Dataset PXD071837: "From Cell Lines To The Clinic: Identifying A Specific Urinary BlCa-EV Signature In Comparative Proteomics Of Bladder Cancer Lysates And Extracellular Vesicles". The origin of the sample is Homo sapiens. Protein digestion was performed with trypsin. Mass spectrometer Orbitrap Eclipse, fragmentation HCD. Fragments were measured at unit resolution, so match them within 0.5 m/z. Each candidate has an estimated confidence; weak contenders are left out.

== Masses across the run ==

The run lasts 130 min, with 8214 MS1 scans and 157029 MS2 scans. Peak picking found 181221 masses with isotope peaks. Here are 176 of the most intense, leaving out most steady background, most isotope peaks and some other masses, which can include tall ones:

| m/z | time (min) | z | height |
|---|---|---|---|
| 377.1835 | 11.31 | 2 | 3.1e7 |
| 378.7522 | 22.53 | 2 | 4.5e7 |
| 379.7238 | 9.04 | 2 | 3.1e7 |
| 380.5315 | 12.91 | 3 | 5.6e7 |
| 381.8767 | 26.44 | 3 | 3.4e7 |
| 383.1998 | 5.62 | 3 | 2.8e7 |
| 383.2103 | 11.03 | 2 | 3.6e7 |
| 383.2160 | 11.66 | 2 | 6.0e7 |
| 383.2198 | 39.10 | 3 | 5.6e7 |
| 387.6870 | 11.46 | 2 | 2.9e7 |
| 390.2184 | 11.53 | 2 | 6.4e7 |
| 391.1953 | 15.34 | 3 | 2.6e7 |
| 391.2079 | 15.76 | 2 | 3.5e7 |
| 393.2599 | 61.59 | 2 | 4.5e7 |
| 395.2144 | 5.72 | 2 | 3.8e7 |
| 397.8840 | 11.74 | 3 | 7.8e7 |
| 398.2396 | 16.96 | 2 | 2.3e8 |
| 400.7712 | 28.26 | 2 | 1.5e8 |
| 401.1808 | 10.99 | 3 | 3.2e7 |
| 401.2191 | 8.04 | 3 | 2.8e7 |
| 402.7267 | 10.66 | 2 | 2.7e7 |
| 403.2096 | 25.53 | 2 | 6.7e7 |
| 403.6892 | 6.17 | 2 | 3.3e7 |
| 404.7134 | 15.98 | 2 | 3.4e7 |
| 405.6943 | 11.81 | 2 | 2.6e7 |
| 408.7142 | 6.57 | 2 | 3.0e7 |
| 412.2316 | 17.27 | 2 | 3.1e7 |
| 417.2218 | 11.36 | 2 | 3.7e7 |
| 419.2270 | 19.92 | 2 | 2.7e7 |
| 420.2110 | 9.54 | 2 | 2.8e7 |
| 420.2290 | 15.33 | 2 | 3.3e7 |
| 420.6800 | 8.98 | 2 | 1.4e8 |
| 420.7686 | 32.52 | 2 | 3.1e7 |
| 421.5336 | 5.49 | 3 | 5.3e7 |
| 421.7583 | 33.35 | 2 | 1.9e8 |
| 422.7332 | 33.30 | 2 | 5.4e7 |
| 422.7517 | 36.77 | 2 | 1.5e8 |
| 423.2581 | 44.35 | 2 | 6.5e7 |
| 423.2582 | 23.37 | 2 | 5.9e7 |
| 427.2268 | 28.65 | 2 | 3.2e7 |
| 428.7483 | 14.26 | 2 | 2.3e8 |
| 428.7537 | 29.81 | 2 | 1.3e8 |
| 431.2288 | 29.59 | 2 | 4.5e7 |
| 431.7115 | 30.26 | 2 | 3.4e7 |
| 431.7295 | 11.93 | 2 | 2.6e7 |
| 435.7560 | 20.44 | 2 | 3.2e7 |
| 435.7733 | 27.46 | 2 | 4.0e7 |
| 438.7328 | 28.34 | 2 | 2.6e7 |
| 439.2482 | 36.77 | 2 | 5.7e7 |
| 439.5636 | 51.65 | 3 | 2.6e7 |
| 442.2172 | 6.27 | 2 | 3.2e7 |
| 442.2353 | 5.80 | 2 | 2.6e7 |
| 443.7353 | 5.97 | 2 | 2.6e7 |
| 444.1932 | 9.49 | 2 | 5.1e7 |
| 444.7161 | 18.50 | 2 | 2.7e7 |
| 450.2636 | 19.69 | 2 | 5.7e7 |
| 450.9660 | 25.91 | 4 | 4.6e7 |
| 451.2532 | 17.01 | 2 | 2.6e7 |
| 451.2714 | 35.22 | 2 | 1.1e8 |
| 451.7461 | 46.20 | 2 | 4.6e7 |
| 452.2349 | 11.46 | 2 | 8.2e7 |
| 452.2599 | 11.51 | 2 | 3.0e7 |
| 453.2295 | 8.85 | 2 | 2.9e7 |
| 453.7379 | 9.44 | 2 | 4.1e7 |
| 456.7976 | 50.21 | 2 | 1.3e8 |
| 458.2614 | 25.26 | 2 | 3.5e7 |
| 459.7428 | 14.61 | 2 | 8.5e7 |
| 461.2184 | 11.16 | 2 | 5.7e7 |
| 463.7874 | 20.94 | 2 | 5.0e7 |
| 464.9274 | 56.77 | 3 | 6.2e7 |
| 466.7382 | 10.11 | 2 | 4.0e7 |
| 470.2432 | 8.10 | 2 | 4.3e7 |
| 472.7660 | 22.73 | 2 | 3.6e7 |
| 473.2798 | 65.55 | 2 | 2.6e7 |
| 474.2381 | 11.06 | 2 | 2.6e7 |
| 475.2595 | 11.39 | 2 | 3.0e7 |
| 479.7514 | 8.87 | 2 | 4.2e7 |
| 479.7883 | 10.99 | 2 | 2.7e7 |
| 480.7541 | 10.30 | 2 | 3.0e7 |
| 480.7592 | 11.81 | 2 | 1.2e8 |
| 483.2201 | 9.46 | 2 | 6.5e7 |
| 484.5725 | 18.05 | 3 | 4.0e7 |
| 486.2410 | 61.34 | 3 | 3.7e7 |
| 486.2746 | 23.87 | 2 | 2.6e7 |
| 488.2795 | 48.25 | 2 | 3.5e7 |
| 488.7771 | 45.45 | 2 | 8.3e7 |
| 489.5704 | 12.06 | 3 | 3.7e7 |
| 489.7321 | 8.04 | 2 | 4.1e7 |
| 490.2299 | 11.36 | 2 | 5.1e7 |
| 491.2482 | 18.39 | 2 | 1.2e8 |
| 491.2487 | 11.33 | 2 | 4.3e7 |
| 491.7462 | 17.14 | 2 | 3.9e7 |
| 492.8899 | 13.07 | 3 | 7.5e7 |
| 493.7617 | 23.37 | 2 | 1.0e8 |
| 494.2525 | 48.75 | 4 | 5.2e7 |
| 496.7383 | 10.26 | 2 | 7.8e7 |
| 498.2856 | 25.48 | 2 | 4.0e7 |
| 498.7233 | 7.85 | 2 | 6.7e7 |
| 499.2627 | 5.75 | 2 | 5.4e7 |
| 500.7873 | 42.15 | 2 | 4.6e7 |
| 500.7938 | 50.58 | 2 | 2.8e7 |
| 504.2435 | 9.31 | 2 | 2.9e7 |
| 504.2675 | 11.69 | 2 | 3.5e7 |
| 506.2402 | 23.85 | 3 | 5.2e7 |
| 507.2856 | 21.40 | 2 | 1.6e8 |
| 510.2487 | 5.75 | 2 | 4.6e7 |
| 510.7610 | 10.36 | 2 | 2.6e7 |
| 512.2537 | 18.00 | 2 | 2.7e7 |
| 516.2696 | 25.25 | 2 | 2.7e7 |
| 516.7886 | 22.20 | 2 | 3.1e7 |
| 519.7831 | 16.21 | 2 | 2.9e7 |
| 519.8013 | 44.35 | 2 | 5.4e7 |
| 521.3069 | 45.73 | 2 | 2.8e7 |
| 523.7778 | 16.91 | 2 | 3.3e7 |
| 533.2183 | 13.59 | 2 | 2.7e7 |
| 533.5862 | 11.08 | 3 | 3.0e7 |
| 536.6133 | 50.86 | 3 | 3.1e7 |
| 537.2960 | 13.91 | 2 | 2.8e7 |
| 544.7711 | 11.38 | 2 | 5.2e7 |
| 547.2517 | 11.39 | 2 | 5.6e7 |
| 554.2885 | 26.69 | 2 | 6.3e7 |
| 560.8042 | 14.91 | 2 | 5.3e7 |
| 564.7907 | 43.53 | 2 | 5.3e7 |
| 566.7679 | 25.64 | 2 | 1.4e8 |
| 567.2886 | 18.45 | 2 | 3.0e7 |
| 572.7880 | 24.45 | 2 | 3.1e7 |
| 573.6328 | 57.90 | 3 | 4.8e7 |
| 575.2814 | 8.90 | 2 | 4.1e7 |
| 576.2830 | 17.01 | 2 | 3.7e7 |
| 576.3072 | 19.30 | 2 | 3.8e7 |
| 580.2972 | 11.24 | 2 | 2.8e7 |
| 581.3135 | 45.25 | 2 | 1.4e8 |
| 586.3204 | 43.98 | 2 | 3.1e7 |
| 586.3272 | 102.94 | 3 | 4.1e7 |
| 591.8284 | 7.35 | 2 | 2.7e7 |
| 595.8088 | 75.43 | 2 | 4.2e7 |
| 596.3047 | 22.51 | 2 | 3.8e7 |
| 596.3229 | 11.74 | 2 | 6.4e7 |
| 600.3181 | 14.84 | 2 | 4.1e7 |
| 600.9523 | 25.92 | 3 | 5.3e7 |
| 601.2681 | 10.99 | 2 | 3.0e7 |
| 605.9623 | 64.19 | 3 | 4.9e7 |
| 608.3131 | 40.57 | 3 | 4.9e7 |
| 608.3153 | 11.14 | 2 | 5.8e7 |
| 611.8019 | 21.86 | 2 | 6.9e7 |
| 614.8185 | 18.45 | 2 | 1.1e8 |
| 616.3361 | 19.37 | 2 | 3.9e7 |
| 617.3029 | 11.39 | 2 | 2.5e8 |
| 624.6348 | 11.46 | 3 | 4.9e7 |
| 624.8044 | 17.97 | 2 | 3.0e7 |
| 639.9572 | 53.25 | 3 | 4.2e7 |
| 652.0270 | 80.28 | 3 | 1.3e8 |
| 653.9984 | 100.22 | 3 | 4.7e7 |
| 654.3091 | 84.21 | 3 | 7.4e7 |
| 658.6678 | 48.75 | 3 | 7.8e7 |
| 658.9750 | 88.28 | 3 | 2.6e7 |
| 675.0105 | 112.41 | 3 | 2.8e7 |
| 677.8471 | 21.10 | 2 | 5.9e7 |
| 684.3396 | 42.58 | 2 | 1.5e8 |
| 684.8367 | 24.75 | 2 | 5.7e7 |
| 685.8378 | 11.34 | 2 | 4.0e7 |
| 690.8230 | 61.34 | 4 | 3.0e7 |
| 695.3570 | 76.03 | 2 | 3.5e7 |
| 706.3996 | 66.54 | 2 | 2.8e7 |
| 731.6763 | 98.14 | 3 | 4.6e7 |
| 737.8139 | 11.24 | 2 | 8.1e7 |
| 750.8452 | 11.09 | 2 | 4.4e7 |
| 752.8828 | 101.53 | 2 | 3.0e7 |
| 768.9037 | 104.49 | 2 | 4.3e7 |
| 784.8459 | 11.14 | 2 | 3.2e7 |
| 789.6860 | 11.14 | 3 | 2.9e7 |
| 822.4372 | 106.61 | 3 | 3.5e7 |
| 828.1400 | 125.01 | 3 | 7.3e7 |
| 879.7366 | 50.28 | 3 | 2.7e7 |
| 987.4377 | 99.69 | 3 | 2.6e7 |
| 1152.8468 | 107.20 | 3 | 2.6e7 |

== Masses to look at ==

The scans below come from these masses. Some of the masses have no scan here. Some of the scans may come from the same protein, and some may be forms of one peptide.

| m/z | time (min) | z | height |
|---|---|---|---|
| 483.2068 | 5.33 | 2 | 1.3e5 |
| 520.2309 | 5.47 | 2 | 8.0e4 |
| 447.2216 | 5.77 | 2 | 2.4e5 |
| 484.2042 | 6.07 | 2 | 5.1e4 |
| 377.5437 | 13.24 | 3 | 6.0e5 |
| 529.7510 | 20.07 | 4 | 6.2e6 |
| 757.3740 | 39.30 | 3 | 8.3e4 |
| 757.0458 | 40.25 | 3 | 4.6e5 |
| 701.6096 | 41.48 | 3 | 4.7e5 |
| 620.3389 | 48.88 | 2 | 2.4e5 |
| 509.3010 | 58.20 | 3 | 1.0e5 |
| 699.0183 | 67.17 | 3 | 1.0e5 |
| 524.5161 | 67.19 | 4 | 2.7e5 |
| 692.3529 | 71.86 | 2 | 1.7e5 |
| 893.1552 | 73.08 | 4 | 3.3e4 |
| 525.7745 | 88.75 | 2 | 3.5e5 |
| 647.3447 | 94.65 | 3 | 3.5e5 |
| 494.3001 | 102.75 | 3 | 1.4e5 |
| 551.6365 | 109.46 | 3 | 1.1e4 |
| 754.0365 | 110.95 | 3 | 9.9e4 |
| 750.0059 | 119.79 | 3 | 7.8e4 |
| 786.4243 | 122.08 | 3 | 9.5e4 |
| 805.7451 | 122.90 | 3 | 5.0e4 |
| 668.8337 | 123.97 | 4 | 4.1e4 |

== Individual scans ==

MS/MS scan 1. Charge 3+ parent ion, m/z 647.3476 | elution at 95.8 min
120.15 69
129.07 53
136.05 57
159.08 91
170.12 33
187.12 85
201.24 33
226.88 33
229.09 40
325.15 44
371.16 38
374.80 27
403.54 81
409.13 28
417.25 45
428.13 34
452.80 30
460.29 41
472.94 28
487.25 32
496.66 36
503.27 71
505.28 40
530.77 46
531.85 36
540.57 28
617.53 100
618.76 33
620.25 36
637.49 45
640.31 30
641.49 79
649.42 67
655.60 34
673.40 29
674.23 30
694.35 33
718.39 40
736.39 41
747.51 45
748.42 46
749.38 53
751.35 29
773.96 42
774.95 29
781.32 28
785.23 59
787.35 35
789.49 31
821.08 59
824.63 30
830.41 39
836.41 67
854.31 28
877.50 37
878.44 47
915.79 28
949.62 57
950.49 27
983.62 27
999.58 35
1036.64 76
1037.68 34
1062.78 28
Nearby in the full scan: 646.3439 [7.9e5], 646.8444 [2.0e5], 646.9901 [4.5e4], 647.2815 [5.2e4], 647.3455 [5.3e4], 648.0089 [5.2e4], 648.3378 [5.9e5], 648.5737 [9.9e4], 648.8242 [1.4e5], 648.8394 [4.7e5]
Peak identities: y4 at 505.28; y5 +D at 620.25; y7 +TD at 836.41; y8 +L at 949.62; y9 +S at 1036.64; b5 at 649.42; b6 +V at 748.42; b6²⁺ at 374.80; b7²⁺ +G at 403.54; b8²⁺ +V at 452.80; b9²⁺ +S at 496.66; b13²⁺ at 718.39; precursor-H2O³⁺ at 641.49; y8 13C at 950.49; y9 13C at 1037.68
First choice: LRLEHVGVSLTDDLMNK
Conf.: very high

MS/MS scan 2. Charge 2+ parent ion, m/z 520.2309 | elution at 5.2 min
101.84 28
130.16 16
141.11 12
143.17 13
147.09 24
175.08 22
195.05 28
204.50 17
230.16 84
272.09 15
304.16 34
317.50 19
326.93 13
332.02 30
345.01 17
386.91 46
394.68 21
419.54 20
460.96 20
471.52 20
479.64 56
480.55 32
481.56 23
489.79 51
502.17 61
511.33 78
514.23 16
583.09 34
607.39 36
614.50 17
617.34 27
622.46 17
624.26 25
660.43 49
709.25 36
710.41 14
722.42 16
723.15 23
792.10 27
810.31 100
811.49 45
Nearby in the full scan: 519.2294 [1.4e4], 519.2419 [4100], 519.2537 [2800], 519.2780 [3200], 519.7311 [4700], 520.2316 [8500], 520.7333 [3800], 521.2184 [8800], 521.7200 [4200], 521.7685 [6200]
Peak identities: y1 +K at 147.09; y6 at 622.46; y7 +S at 709.25; y8 +T at 810.31; b2 +TQ at 230.16; y1-NH3 at 130.16; precursor-H2O²⁺ at 511.33; y7 13C at 710.41; y8 13C at 811.49
First choice: TQTSDSSEGK
Conf.: very high

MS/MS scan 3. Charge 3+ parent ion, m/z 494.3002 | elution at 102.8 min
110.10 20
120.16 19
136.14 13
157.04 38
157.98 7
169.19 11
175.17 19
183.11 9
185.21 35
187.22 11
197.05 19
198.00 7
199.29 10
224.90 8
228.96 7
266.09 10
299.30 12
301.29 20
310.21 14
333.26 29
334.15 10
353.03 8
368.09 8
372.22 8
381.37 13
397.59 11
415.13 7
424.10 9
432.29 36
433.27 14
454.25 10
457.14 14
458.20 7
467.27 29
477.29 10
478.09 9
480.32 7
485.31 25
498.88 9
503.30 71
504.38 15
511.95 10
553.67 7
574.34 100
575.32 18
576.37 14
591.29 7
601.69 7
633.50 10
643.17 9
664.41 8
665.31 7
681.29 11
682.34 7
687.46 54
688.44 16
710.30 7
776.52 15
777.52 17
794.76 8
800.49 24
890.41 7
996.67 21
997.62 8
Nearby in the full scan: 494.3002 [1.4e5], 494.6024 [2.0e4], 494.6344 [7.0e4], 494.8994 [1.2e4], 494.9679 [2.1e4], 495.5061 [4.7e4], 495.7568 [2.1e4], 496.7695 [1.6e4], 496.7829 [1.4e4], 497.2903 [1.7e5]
Peak identities: y1 +R at 175.17; y3 +GT at 333.26; y4 +V at 432.29; y5 +A at 503.30; y6 +A at 574.34; y7 +I at 687.46; y8 +I at 800.49; y10 +PV at 996.67; y10²⁺ at 498.88; b2 +AL at 185.21; b3 +N at 299.30; b5 +SV at 485.31; b7 +PV at 681.29; b9²⁺ +II at 454.25; b5-H2O at 467.27; b7-NH3 at 664.41; b8-H2O at 776.52; a2 or y1-H2O at 157.04; y4 13C at 433.27; y5 13C at 504.38; y6 13C at 575.32; y7 13C at 688.44; y10 13C at 997.62
First choice: ALNSVPVIIAAVGTR
Conf.: very high

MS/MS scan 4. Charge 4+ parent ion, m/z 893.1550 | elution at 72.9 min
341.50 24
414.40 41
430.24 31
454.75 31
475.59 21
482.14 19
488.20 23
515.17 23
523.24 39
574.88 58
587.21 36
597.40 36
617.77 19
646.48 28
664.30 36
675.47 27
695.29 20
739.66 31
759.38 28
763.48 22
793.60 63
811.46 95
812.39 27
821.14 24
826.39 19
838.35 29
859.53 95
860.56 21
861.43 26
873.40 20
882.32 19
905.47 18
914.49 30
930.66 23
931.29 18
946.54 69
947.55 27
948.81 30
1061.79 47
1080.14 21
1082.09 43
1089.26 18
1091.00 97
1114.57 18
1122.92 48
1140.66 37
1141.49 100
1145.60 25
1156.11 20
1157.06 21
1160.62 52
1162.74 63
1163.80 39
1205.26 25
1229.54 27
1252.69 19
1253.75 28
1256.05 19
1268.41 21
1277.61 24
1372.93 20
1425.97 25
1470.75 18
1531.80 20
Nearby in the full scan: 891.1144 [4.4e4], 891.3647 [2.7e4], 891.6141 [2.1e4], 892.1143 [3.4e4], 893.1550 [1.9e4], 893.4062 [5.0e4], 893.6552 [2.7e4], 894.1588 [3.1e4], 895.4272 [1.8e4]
Peak identities: y5 at 475.59; y7 +LS at 675.47; y9 +PS at 859.53; y9²⁺ at 430.24; y10 +S at 946.54; y11 +D at 1061.79; y12 +T at 1162.74; b4 at 482.14; b7 +TVE at 811.46; b8²⁺ +P at 454.75; b12 at 1252.69; b19²⁺ at 1091.00; b20²⁺ +V at 1140.66; b31³⁺ at 1122.92; y12-NH3 at 1145.60; b6-H2O at 664.30; b19-H2O²⁺ at 1082.09; y17²⁺ or y25-H2O³⁺ at 882.32; b7 13C at 812.39; y9 13C at 860.56; y10 13C at 947.55; y12 13C at 1163.80
First choice: ESQHTVEPLGSSPC(+57.02)C(+57.02)HQMDVQTDSPSLSVTAGK
Conf.: very high

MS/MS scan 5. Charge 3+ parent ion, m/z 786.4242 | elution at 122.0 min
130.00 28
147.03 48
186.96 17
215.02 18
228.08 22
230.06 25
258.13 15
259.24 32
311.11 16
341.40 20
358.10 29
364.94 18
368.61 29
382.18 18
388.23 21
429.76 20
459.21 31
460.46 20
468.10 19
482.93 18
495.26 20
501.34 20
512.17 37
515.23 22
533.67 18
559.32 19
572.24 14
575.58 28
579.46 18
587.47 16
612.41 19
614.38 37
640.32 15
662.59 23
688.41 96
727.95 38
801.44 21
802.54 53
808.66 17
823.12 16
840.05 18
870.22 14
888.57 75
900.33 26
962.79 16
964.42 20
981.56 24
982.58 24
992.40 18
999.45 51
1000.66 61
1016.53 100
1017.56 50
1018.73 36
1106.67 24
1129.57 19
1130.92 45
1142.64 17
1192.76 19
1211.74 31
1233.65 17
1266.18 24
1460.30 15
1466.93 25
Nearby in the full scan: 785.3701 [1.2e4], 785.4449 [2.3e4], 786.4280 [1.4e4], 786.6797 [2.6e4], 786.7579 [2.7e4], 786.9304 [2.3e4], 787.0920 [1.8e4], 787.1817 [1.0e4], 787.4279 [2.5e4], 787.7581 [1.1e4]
Peak identities: y1 +K at 147.03; y3 +LQ at 388.23; y4 +A at 459.21; y4²⁺ at 230.06; y6 +TQ at 688.41; y7 +I at 801.44; y8 +S at 888.57; y9 +Q at 1016.53; y10 +I at 1129.57; y19²⁺ at 1000.66; b2 +EE at 259.24; b3 +V at 358.10; b4²⁺ +A at 215.02; b9 at 900.33; b10 +V at 999.45; y2-NH3 at 258.13; b5-H2O at 468.10; y1-NH3 or b2²⁺ at 130.00; y9 13C at 1017.56
First choice: EEVAGTLEAVQTIQSITQALQK
Conf.: very high

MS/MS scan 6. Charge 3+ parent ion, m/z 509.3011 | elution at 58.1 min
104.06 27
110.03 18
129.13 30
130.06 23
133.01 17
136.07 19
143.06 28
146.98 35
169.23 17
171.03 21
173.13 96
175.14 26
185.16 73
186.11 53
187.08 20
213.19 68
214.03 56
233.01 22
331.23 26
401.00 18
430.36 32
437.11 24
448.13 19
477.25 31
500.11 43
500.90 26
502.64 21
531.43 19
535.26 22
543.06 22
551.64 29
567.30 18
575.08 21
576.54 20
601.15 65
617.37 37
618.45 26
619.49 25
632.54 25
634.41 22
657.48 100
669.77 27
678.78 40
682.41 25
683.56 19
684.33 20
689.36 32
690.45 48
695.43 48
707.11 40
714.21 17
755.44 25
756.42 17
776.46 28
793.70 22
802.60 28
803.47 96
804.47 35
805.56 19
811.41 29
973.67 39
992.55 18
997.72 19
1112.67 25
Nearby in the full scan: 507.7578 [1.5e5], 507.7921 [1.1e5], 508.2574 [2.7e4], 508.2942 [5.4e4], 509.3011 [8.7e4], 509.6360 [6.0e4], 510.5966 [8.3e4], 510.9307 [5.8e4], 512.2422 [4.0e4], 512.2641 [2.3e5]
Peak identities: y1 +K at 146.98; y3²⁺ +AM at 175.14; y5 +GA at 477.25; y10 at 973.67; y11²⁺ +Q at 551.64; y12²⁺ +V at 601.15; y13²⁺ +L at 657.48; y14²⁺ +V at 707.11; b2 +IV at 213.19; b9 at 992.55; b14²⁺ at 690.45; y1-H2O at 129.13; y3-H2O at 331.23; a2 at 185.16; M immonium at 104.06
First choice: IVLVQSVRPGGAAMK
Conf.: very high

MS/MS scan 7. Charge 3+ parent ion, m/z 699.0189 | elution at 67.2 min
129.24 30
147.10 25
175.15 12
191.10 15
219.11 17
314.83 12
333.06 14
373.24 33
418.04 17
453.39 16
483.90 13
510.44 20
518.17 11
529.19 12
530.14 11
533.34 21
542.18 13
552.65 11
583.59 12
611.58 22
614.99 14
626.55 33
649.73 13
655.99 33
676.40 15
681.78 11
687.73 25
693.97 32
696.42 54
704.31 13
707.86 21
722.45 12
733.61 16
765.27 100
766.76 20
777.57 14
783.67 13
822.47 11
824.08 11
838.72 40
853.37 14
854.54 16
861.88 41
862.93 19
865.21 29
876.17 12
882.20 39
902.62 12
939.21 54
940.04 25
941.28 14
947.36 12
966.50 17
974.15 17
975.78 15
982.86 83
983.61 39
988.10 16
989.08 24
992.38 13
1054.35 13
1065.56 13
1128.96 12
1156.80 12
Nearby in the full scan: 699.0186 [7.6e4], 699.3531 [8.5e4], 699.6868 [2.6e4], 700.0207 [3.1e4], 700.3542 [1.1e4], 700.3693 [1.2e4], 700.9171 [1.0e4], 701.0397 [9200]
Peak identities: y1 +K at 147.10; y3 +PE at 373.24; y9 at 1065.56; y9²⁺ at 533.34; y10²⁺ +R at 611.58; y12²⁺ +GI at 696.42; y13²⁺ +H at 765.27; y13³⁺ at 510.44; y14²⁺ +F at 838.72; y15²⁺ +S at 882.20; y16²⁺ +N at 939.21; y16³⁺ at 626.55; y17²⁺ +S at 982.86; b2 +MS at 219.11; b3 +N at 333.06; b6 +SFH at 704.31; b13²⁺ at 733.61; b15²⁺ +EQ at 861.88; y1-H2O at 129.24; a2 at 191.10
First choice: MSNSFHGIRPPQLEQPEK
Conf.: very high

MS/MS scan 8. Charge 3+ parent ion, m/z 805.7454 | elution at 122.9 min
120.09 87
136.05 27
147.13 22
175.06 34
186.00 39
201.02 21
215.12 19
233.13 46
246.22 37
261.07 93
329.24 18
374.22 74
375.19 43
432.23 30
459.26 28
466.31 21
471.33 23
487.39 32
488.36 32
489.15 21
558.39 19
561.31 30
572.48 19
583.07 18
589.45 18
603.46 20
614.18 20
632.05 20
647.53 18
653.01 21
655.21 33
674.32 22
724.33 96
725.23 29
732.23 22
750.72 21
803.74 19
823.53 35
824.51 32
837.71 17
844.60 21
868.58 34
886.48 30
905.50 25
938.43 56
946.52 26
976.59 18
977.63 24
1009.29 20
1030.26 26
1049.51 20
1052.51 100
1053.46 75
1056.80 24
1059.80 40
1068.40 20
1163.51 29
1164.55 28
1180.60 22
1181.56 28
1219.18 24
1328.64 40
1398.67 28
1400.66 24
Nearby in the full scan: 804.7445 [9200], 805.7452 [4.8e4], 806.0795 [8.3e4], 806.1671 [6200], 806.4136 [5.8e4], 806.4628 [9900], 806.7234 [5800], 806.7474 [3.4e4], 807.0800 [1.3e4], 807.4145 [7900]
Peak identities: y1 +R at 175.06; y2 +A at 246.22; y3 +W at 432.23; y4 +E at 561.31; y5 +Y at 724.33; y6 +V at 823.53; y7 +D at 938.43; y8 +N at 1052.51; y9 +Q at 1180.60; y11 +AF at 1398.67; b2 +LF at 261.07; b3 +L at 374.22; b4 +I at 487.39; b8 at 886.48; y9-NH3 at 1163.51; a2 at 233.13; F immonium at 120.09; Y immonium at 136.05; y5 13C at 725.23; y8 13C at 1053.46
First choice: LFLIIANTMAFQNDVYEWAR
Conf.: very high

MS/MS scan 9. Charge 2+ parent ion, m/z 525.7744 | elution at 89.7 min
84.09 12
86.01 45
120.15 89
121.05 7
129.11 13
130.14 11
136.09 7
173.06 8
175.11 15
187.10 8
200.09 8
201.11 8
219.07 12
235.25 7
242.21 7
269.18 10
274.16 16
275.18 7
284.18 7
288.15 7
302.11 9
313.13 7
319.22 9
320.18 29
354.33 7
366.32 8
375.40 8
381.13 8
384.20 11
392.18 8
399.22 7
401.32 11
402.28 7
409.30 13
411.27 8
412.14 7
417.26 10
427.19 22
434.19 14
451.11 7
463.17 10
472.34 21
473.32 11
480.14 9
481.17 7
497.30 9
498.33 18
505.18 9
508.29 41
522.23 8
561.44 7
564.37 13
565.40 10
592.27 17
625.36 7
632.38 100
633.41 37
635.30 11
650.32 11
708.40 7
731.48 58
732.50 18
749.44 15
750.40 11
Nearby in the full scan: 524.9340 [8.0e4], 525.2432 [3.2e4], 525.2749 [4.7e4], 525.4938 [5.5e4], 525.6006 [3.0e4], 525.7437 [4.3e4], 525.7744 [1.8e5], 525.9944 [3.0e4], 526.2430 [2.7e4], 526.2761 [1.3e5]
Peak identities: y1 +R at 175.11; y2 +L at 288.15; y3 +L at 401.32; y4 +A at 472.34; y5 +C(+57.02) at 632.38; y6 +V at 731.48; y6²⁺ at 366.32; b2 +DG at 173.06; b3 +F at 320.18; b6 +VC(+57.02)A at 650.32; b3-H2O at 302.11; L/I immonium at 86.01; F immonium at 120.15; y5 13C at 633.41; y6 13C at 732.50
First choice: DGFVC(+57.02)ALLR
Conf.: very high

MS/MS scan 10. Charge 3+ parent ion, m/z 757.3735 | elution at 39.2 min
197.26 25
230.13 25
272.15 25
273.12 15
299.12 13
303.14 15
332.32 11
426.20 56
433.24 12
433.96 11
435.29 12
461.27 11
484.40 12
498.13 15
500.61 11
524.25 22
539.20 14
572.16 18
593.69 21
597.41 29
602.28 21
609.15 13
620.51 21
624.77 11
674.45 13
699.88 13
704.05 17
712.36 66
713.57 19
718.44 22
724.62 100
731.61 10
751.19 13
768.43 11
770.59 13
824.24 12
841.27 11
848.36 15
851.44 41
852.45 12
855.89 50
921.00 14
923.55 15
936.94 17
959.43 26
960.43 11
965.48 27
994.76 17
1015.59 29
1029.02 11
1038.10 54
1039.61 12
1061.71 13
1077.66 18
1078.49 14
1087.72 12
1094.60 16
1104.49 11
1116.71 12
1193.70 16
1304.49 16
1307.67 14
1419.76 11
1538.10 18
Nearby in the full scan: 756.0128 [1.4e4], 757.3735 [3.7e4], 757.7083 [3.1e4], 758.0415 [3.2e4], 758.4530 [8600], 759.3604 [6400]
Peak identities: y2 +PR at 272.15; y4 +PE at 498.13; y7 +PQK at 851.44; y7²⁺ at 426.20; y9 +QD at 1094.60; y10 +V at 1193.70; y10²⁺ at 597.41; y11 +N at 1307.67; y13²⁺ +IN(+0.98) at 768.43; y15²⁺ +SS at 855.89; y16²⁺ +Y at 936.94; y17²⁺ +G at 965.48; y20³⁺ +PSG at 724.62; b2 +VP at 197.26; b9 at 848.36; b11²⁺ +N(+0.98)N at 539.20; b13 +VQ at 1304.49; b14 +D at 1419.76; b20-H2O²⁺ at 1039.61; y7 13C at 852.45
First choice: VPSGGYSSIN(+0.98)NVQDPQKPEPR
Conf.: low
Alternatives: VPSGGYSSINN(+0.98)VQDPQKPEPR (low)
Localization is not certain.

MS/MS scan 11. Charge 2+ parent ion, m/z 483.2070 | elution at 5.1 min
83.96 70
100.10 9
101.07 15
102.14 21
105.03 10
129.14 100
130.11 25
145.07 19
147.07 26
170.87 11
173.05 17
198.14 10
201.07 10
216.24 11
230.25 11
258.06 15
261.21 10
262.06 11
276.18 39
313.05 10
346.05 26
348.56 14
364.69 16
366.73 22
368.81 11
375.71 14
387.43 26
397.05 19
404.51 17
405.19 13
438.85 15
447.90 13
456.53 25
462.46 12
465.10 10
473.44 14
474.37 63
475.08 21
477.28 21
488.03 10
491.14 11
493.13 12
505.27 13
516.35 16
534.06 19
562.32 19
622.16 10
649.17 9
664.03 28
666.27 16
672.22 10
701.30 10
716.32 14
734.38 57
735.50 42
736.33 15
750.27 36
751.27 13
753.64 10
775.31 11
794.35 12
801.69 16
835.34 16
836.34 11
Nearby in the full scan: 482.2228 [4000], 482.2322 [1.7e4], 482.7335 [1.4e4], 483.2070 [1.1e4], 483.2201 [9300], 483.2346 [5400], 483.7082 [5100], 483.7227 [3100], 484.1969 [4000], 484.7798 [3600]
Peak identities: y1 +K at 147.07; y2 +E at 276.18; y3 +E at 405.19; y4 +E at 534.06; y6 +SE at 750.27; y6²⁺ at 375.71; b2 +QS at 216.24; y1-H2O at 129.14; b2-H2O at 198.14; b6-H2O at 672.22; a1 at 101.07; precursor-H2O²⁺ at 474.37; y6 13C at 751.27
First choice: QSSEEEEK
Conf.: very high

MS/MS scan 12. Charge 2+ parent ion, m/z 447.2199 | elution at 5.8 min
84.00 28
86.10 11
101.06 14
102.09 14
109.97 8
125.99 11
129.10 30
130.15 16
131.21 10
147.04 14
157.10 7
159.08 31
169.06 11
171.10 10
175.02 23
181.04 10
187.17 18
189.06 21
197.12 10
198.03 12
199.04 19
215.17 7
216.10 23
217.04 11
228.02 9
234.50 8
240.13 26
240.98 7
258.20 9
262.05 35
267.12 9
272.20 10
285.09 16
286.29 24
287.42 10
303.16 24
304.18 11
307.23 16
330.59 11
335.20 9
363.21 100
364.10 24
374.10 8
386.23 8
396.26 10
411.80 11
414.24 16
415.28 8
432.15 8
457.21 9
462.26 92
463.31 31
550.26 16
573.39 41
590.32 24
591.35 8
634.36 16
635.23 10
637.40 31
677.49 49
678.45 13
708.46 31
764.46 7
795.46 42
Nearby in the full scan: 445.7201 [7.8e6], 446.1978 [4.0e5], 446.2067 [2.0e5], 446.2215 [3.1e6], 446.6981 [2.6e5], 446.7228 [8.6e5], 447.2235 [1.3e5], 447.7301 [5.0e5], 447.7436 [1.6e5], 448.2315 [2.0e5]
Peak identities: y1 +R at 175.02; y2 +S at 262.05; y3 +T at 363.21; y4 +V at 462.26; y5 +Q at 590.32; y6 +S at 677.49; y7 +S at 764.46; b4 at 432.15; y1-H2O at 157.10; b2-H2O at 199.04; b4-H2O at 414.24; a2 at 189.06; y3 13C at 364.10; y4 13C at 463.31; y5 13C at 591.35; y6 13C at 678.45
First choice: ESSQVTSR
Conf.: very high

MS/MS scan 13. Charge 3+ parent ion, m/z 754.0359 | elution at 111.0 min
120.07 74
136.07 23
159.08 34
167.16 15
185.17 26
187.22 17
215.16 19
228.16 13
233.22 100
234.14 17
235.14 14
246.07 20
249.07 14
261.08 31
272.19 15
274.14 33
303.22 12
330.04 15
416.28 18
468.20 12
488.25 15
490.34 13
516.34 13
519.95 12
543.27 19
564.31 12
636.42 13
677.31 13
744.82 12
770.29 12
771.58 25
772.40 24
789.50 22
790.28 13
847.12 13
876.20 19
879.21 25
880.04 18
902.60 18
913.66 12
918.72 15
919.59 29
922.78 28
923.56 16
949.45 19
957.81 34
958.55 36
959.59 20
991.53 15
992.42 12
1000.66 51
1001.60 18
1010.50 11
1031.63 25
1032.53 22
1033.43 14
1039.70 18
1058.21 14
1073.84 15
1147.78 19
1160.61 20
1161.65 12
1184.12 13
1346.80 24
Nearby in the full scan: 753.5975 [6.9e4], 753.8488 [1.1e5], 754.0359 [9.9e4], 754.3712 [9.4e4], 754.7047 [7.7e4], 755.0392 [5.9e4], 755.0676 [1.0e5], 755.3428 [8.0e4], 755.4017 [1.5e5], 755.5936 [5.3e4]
Peak identities: y2 +RK at 303.22; y3 +I at 416.28; y6 +EED at 789.50; y7 +L at 902.60; y8 +E at 1031.63; y8²⁺ at 516.34; y9 +E at 1160.61; y10 +W at 1346.80; y13²⁺ +AFQ at 847.12; y16²⁺ +YSG at 1000.66; b2 +FI at 261.08; a2 at 233.22; F immonium at 120.07; Y immonium at 136.07; W immonium at 159.08; y9 13C at 1161.65
First choice: FIYSGAFQWEELEEDIRK
Conf.: very high

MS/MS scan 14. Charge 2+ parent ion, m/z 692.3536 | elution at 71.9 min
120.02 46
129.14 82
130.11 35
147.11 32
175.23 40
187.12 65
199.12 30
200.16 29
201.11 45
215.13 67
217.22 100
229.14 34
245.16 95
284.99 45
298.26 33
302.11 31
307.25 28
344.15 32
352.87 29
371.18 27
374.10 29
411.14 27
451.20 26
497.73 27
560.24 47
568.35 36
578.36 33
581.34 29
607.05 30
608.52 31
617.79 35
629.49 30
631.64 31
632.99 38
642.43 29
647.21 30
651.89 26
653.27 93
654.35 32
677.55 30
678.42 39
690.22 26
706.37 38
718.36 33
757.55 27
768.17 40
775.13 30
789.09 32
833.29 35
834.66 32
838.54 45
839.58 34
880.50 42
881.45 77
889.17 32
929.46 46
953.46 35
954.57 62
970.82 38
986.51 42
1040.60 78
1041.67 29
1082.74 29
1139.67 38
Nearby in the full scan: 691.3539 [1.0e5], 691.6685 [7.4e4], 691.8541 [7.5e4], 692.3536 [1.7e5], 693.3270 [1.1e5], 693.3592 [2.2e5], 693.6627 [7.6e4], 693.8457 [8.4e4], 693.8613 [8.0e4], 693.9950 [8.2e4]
Peak identities: y1 +K at 147.11; y2 +C(+57.02) at 307.25; y8 at 1040.60; y9 +V at 1139.67; b2 +PF at 245.16; b3 +V at 344.15; b5 +ES at 560.24; y1-H2O at 129.14; a2 at 217.22; F immonium at 120.02; y8 13C at 1041.67
First choice: PFVESYQIIC(+57.02)K
Conf.: very high

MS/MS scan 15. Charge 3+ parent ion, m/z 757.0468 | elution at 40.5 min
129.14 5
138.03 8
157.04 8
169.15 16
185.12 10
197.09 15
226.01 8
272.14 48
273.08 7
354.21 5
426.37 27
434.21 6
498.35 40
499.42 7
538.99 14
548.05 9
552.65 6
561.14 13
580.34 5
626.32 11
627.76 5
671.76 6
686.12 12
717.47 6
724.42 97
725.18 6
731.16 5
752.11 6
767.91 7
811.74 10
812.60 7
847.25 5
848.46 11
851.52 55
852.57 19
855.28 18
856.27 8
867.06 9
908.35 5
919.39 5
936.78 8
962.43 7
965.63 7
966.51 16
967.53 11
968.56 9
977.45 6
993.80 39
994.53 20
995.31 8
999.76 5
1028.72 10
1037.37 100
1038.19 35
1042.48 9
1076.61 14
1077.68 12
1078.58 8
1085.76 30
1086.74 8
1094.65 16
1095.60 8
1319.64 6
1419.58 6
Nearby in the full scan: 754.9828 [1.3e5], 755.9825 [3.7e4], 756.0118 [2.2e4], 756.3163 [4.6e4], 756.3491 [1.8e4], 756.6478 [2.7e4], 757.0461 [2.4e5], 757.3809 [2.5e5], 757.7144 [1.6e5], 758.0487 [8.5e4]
Peak identities: y2 +PR at 272.14; y4 +PE at 498.35; y5 +K at 626.32; y7 +PQ at 851.52; y7²⁺ at 426.37; y8 +D at 966.51; y9 +Q at 1094.65; y9²⁺ at 548.05; y13²⁺ at 767.91; y14²⁺ +S at 811.74; y15²⁺ +S at 855.28; y16²⁺ +Y at 936.78; y18²⁺ +GG at 993.80; y19²⁺ +S at 1037.37; y20²⁺ +P at 1085.76; y20³⁺ at 724.42; b2 +VP at 197.09; b6 at 561.14; b9 +SSI at 848.46; b10 +N at 962.43; b11²⁺ +N at 538.99; b19²⁺ at 999.76; y1-H2O at 157.04; b8-H2O at 717.47; a2 at 169.15; b11 or y9-H2O at 1076.61; y4 13C at 499.42; y7 13C at 852.57; y8 13C at 967.53; y9 13C at 1095.60
First choice: VPSGGYSSINNVQDPQKPEPR
Conf.: very high

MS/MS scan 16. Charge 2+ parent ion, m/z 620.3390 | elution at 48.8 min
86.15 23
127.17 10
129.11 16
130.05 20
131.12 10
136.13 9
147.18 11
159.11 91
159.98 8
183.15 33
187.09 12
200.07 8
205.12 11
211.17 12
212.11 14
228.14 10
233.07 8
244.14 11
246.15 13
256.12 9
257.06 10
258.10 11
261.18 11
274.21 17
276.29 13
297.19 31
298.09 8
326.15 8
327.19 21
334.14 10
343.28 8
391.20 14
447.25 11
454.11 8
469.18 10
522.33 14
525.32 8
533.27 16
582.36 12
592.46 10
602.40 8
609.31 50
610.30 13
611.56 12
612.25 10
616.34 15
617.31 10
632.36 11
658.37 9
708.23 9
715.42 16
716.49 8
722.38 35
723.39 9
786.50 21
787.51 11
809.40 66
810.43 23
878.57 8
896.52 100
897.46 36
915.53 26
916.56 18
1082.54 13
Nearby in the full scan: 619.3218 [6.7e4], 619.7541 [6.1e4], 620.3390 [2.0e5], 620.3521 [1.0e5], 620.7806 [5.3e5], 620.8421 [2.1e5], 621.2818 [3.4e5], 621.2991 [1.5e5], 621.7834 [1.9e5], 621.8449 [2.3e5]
Peak identities: y1 +K at 147.18; y2 +N at 261.18; y6 at 616.34; y7 +V at 715.42; y8 +A at 786.50; y9 +E at 915.53; b3 +GPG at 212.11; b5 +LE at 454.11; b6 +A at 525.32; y1-H2O at 129.11; y1-NH3 at 130.05; y2-NH3 at 244.14; a2 at 127.17; a4 at 297.19; precursor-H2O²⁺ at 611.56; L/I immonium at 86.15; y7 13C at 716.49; y8 13C at 787.51; y9 13C at 916.56
First choice: GPGLEAVGNIANK
Conf.: very high

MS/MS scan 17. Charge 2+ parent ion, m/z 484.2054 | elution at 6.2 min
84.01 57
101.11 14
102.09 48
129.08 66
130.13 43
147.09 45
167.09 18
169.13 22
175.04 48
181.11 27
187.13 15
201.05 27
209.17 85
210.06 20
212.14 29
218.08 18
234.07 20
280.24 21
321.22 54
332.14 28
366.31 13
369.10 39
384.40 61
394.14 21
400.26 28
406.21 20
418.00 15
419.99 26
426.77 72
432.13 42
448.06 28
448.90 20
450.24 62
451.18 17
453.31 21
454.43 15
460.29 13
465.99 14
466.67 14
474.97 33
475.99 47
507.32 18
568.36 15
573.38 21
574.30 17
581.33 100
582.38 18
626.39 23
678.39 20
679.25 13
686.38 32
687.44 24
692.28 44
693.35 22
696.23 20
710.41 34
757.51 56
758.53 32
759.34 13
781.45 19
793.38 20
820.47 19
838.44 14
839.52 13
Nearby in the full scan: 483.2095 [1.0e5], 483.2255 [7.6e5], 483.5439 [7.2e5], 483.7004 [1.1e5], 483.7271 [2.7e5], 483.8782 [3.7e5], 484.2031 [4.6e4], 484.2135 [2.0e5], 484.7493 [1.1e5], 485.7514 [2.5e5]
Peak identities: y1 +K at 147.09; y2 +S at 234.07; y3 +S at 321.22; y4 +E at 450.24; y5 +M at 581.33; y6 +E at 710.41; y7 +A at 781.45; y8 +G at 838.44; b2 +EG at 187.13; y1-H2O at 129.08; b2-H2O at 169.13; a1 at 102.09; a8 at 793.38; precursor-H2O²⁺ at 474.97; y4 13C at 451.18; y5 13C at 582.38
First choice: EGAEMESSK
Conf.: very high

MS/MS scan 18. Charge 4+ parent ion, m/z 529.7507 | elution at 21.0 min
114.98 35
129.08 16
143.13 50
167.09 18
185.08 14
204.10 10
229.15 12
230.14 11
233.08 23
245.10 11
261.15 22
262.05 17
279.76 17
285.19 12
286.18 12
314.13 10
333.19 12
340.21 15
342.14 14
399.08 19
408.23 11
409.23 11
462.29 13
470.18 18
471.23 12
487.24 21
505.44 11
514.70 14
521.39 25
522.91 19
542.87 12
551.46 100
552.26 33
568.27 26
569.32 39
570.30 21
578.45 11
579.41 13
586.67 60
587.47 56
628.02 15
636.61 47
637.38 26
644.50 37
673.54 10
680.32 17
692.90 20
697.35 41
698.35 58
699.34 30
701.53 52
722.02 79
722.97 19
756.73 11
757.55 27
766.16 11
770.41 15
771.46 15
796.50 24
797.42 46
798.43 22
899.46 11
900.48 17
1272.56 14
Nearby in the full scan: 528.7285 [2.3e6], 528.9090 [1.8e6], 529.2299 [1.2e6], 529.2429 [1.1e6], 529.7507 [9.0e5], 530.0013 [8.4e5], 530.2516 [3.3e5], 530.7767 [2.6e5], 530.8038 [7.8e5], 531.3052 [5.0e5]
Peak identities: y10²⁺ at 522.91; y11²⁺ +G at 551.46; b2 +GG at 114.98; b4 +GG at 229.15; b5 +G at 286.18; b23-H2O²⁺ at 797.42
First choice: GGGGGGGGGGGGGRGGGGFHSGGNRGR via the M+3 peak
Conf.: moderate

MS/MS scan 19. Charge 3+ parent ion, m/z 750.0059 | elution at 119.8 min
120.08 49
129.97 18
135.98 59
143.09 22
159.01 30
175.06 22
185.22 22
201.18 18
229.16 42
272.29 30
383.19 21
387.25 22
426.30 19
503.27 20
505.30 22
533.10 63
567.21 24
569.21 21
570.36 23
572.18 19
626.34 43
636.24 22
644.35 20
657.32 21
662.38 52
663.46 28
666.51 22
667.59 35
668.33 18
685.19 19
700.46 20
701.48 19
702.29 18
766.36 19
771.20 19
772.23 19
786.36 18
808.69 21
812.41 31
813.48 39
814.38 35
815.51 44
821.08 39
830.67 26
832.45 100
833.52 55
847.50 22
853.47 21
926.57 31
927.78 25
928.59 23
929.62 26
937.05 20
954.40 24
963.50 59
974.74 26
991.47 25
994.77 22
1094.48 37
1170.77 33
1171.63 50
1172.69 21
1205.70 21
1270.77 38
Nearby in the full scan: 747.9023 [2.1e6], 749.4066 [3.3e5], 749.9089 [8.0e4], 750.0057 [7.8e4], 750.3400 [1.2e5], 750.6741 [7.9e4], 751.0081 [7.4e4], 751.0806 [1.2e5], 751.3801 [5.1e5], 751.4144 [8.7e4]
Peak identities: y1 +R at 175.06; y2 +P at 272.29; y5 +EFN at 662.38; y7 +GI at 832.45; y8 +M at 963.50; y9 +M at 1094.48; b5 at 567.21; b8 +FYN at 991.47; y5-H2O at 644.35; F immonium at 120.08; Y immonium at 135.98; y5 13C at 663.46; y7 13C at 833.52
First choice: FTGNFFYNYMMGIEFNPR
Conf.: very high

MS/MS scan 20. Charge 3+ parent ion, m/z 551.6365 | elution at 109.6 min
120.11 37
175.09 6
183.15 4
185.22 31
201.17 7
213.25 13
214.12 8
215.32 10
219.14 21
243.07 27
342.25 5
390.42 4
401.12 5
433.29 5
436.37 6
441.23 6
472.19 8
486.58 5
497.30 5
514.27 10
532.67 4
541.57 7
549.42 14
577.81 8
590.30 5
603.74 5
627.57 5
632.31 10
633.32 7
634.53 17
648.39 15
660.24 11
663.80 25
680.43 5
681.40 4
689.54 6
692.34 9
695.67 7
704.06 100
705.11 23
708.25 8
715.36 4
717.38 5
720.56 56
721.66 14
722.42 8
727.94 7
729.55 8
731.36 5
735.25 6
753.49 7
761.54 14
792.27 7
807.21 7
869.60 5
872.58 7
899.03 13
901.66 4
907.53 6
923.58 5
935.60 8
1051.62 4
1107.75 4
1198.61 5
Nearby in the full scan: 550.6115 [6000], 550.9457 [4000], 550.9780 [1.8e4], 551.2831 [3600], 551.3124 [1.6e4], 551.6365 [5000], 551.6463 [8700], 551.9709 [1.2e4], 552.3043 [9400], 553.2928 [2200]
Relative to scan 9, this peptide measures about 602.35 Da heavier. Recurring here: that scan's y1, y3, y4, y5 and y6.
Peak identities: y1 +R at 175.09; y3 +LL at 401.12; y3²⁺ at 201.17; y4 +A at 472.19; y5 +C(+57.02) at 632.31; y6 +V at 731.36; y8 +GF at 935.60; y10²⁺ +RD at 603.74; y11²⁺ +L at 660.24; y12²⁺ +S at 704.06; y13²⁺ +V at 753.49; a2 at 219.14; F immonium at 120.11
First choice: FVSLRDGFVC(+57.02)ALLR
Conf.: very high

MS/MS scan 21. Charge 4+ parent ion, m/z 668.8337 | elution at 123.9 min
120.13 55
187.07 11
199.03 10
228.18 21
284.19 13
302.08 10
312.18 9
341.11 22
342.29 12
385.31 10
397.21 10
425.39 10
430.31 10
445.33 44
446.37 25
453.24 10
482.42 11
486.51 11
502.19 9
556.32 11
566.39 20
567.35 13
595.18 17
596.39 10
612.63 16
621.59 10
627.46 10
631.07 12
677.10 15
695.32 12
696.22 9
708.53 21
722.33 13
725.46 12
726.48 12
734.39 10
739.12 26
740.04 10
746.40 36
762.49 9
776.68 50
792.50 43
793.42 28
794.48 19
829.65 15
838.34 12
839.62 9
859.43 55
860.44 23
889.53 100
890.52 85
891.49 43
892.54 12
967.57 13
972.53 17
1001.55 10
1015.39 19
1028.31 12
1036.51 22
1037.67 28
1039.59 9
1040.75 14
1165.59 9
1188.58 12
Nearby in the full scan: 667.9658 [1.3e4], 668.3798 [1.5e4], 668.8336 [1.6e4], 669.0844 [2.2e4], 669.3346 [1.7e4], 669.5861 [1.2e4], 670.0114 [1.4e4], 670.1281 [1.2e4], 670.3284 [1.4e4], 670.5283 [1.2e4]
Peak identities: y2 +HK at 284.19; y4 +MS at 502.19; y6 +DE at 746.40; y7 +L at 859.43; y8 +I at 972.53; y10 +SE at 1188.58; y17²⁺ at 1015.39; b2-H2O at 199.03; b3-H2O at 312.18; y7 13C at 860.44
First choice: ESLQSVDVLREEVSEILDEMSHK
Conf.: high

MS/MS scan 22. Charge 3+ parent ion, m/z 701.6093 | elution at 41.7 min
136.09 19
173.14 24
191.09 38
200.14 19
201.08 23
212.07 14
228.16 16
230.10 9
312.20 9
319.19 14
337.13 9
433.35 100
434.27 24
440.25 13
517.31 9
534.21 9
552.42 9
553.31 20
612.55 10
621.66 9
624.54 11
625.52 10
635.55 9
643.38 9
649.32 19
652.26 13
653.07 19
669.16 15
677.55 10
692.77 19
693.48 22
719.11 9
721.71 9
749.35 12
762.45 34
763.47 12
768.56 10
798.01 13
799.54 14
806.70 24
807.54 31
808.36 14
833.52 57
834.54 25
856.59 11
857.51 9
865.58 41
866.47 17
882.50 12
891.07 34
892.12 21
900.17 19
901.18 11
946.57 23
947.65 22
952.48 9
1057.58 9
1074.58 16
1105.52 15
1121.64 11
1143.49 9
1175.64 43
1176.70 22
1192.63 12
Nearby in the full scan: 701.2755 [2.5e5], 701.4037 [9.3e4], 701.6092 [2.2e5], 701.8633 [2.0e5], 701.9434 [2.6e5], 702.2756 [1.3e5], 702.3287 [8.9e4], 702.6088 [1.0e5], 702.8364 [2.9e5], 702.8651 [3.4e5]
Peak identities: nothing assigned
First choice: none found

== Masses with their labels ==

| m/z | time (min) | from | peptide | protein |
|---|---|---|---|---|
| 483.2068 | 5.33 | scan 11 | QSSEEEEK | SLC39A7 |
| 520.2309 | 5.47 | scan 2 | TQTSDSSEGK | BOD1L1 |
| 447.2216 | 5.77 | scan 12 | ESSQVTSR | VPS45 |
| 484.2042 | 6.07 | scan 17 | EGAEMESSK | SIL1 |
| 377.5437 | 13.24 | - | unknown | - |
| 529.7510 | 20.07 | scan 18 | GGGGGGGGGGGGGRGGGGFHSGGNRGR via the M+3 peak (uncertain) | FBL, if the peptide is right |
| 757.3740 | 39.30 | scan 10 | VPSGGYSSIN(+0.98)NVQDPQKPEPR (site uncertain) | MAN1B1 |
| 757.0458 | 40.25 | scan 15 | VPSGGYSSINNVQDPQKPEPR | MAN1B1 |
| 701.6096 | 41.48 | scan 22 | unknown | - |
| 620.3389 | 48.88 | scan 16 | GPGLEAVGNIANK | FLNB |
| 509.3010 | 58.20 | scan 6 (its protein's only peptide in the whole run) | IVLVQSVRPGGAAMK | ARHGEF11 (rests on one peptide) |
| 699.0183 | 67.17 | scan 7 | MSNSFHGIRPPQLEQPEK | RHOBTB3 |
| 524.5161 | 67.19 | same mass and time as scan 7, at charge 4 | MSNSFHGIRPPQLEQPEK | RHOBTB3 |
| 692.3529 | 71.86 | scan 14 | PFVESYQIIC(+57.02)K | GNPAT |
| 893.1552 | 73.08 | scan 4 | ESQHTVEPLGSSPC(+57.02)C(+57.02)HQMDVQTDSPSLSVTAGK | CNST |
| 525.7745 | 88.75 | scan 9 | DGFVC(+57.02)ALLR | THEM6 |
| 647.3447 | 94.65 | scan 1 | LRLEHVGVSLTDDLMNK | FASTKD5 |
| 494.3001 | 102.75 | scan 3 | ALNSVPVIIAAVGTR | RHOBTB3 |
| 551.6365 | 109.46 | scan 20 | FVSLRDGFVC(+57.02)ALLR | THEM6 |
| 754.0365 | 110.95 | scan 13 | FIYSGAFQWEELEEDIRK | RHOBTB3 |
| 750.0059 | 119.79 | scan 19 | FTGNFFYNYMMGIEFNPR | DHCR7 |
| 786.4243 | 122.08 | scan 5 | EEVAGTLEAVQTIQSITQALQK | FCHO2 |
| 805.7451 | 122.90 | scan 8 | LFLIIANTMAFQNDVYEWAR | SCD |
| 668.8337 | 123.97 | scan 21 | ESLQSVDVLREEVSEILDEMSHK | GNPAT |

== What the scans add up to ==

- Scans 3, 7 and 13: 3 peptides of Rho-related BTB domain-containing protein 3 (RHOBTB3, O94955). These scans cover residues 122-136, 212-229 and 346-363 of its 611 residues.
- Scans 9 and 20: 2 peptides of Protein THEM6 (THEM6, Q8WUY1). These scans cover residues 137-150 of its 208 residues.
- Scans 14 and 21: 2 peptides of Dihydroxyacetone phosphate acyltransferase (GNPAT, O15228). These scans cover residues 91-113 and 575-585 of its 680 residues.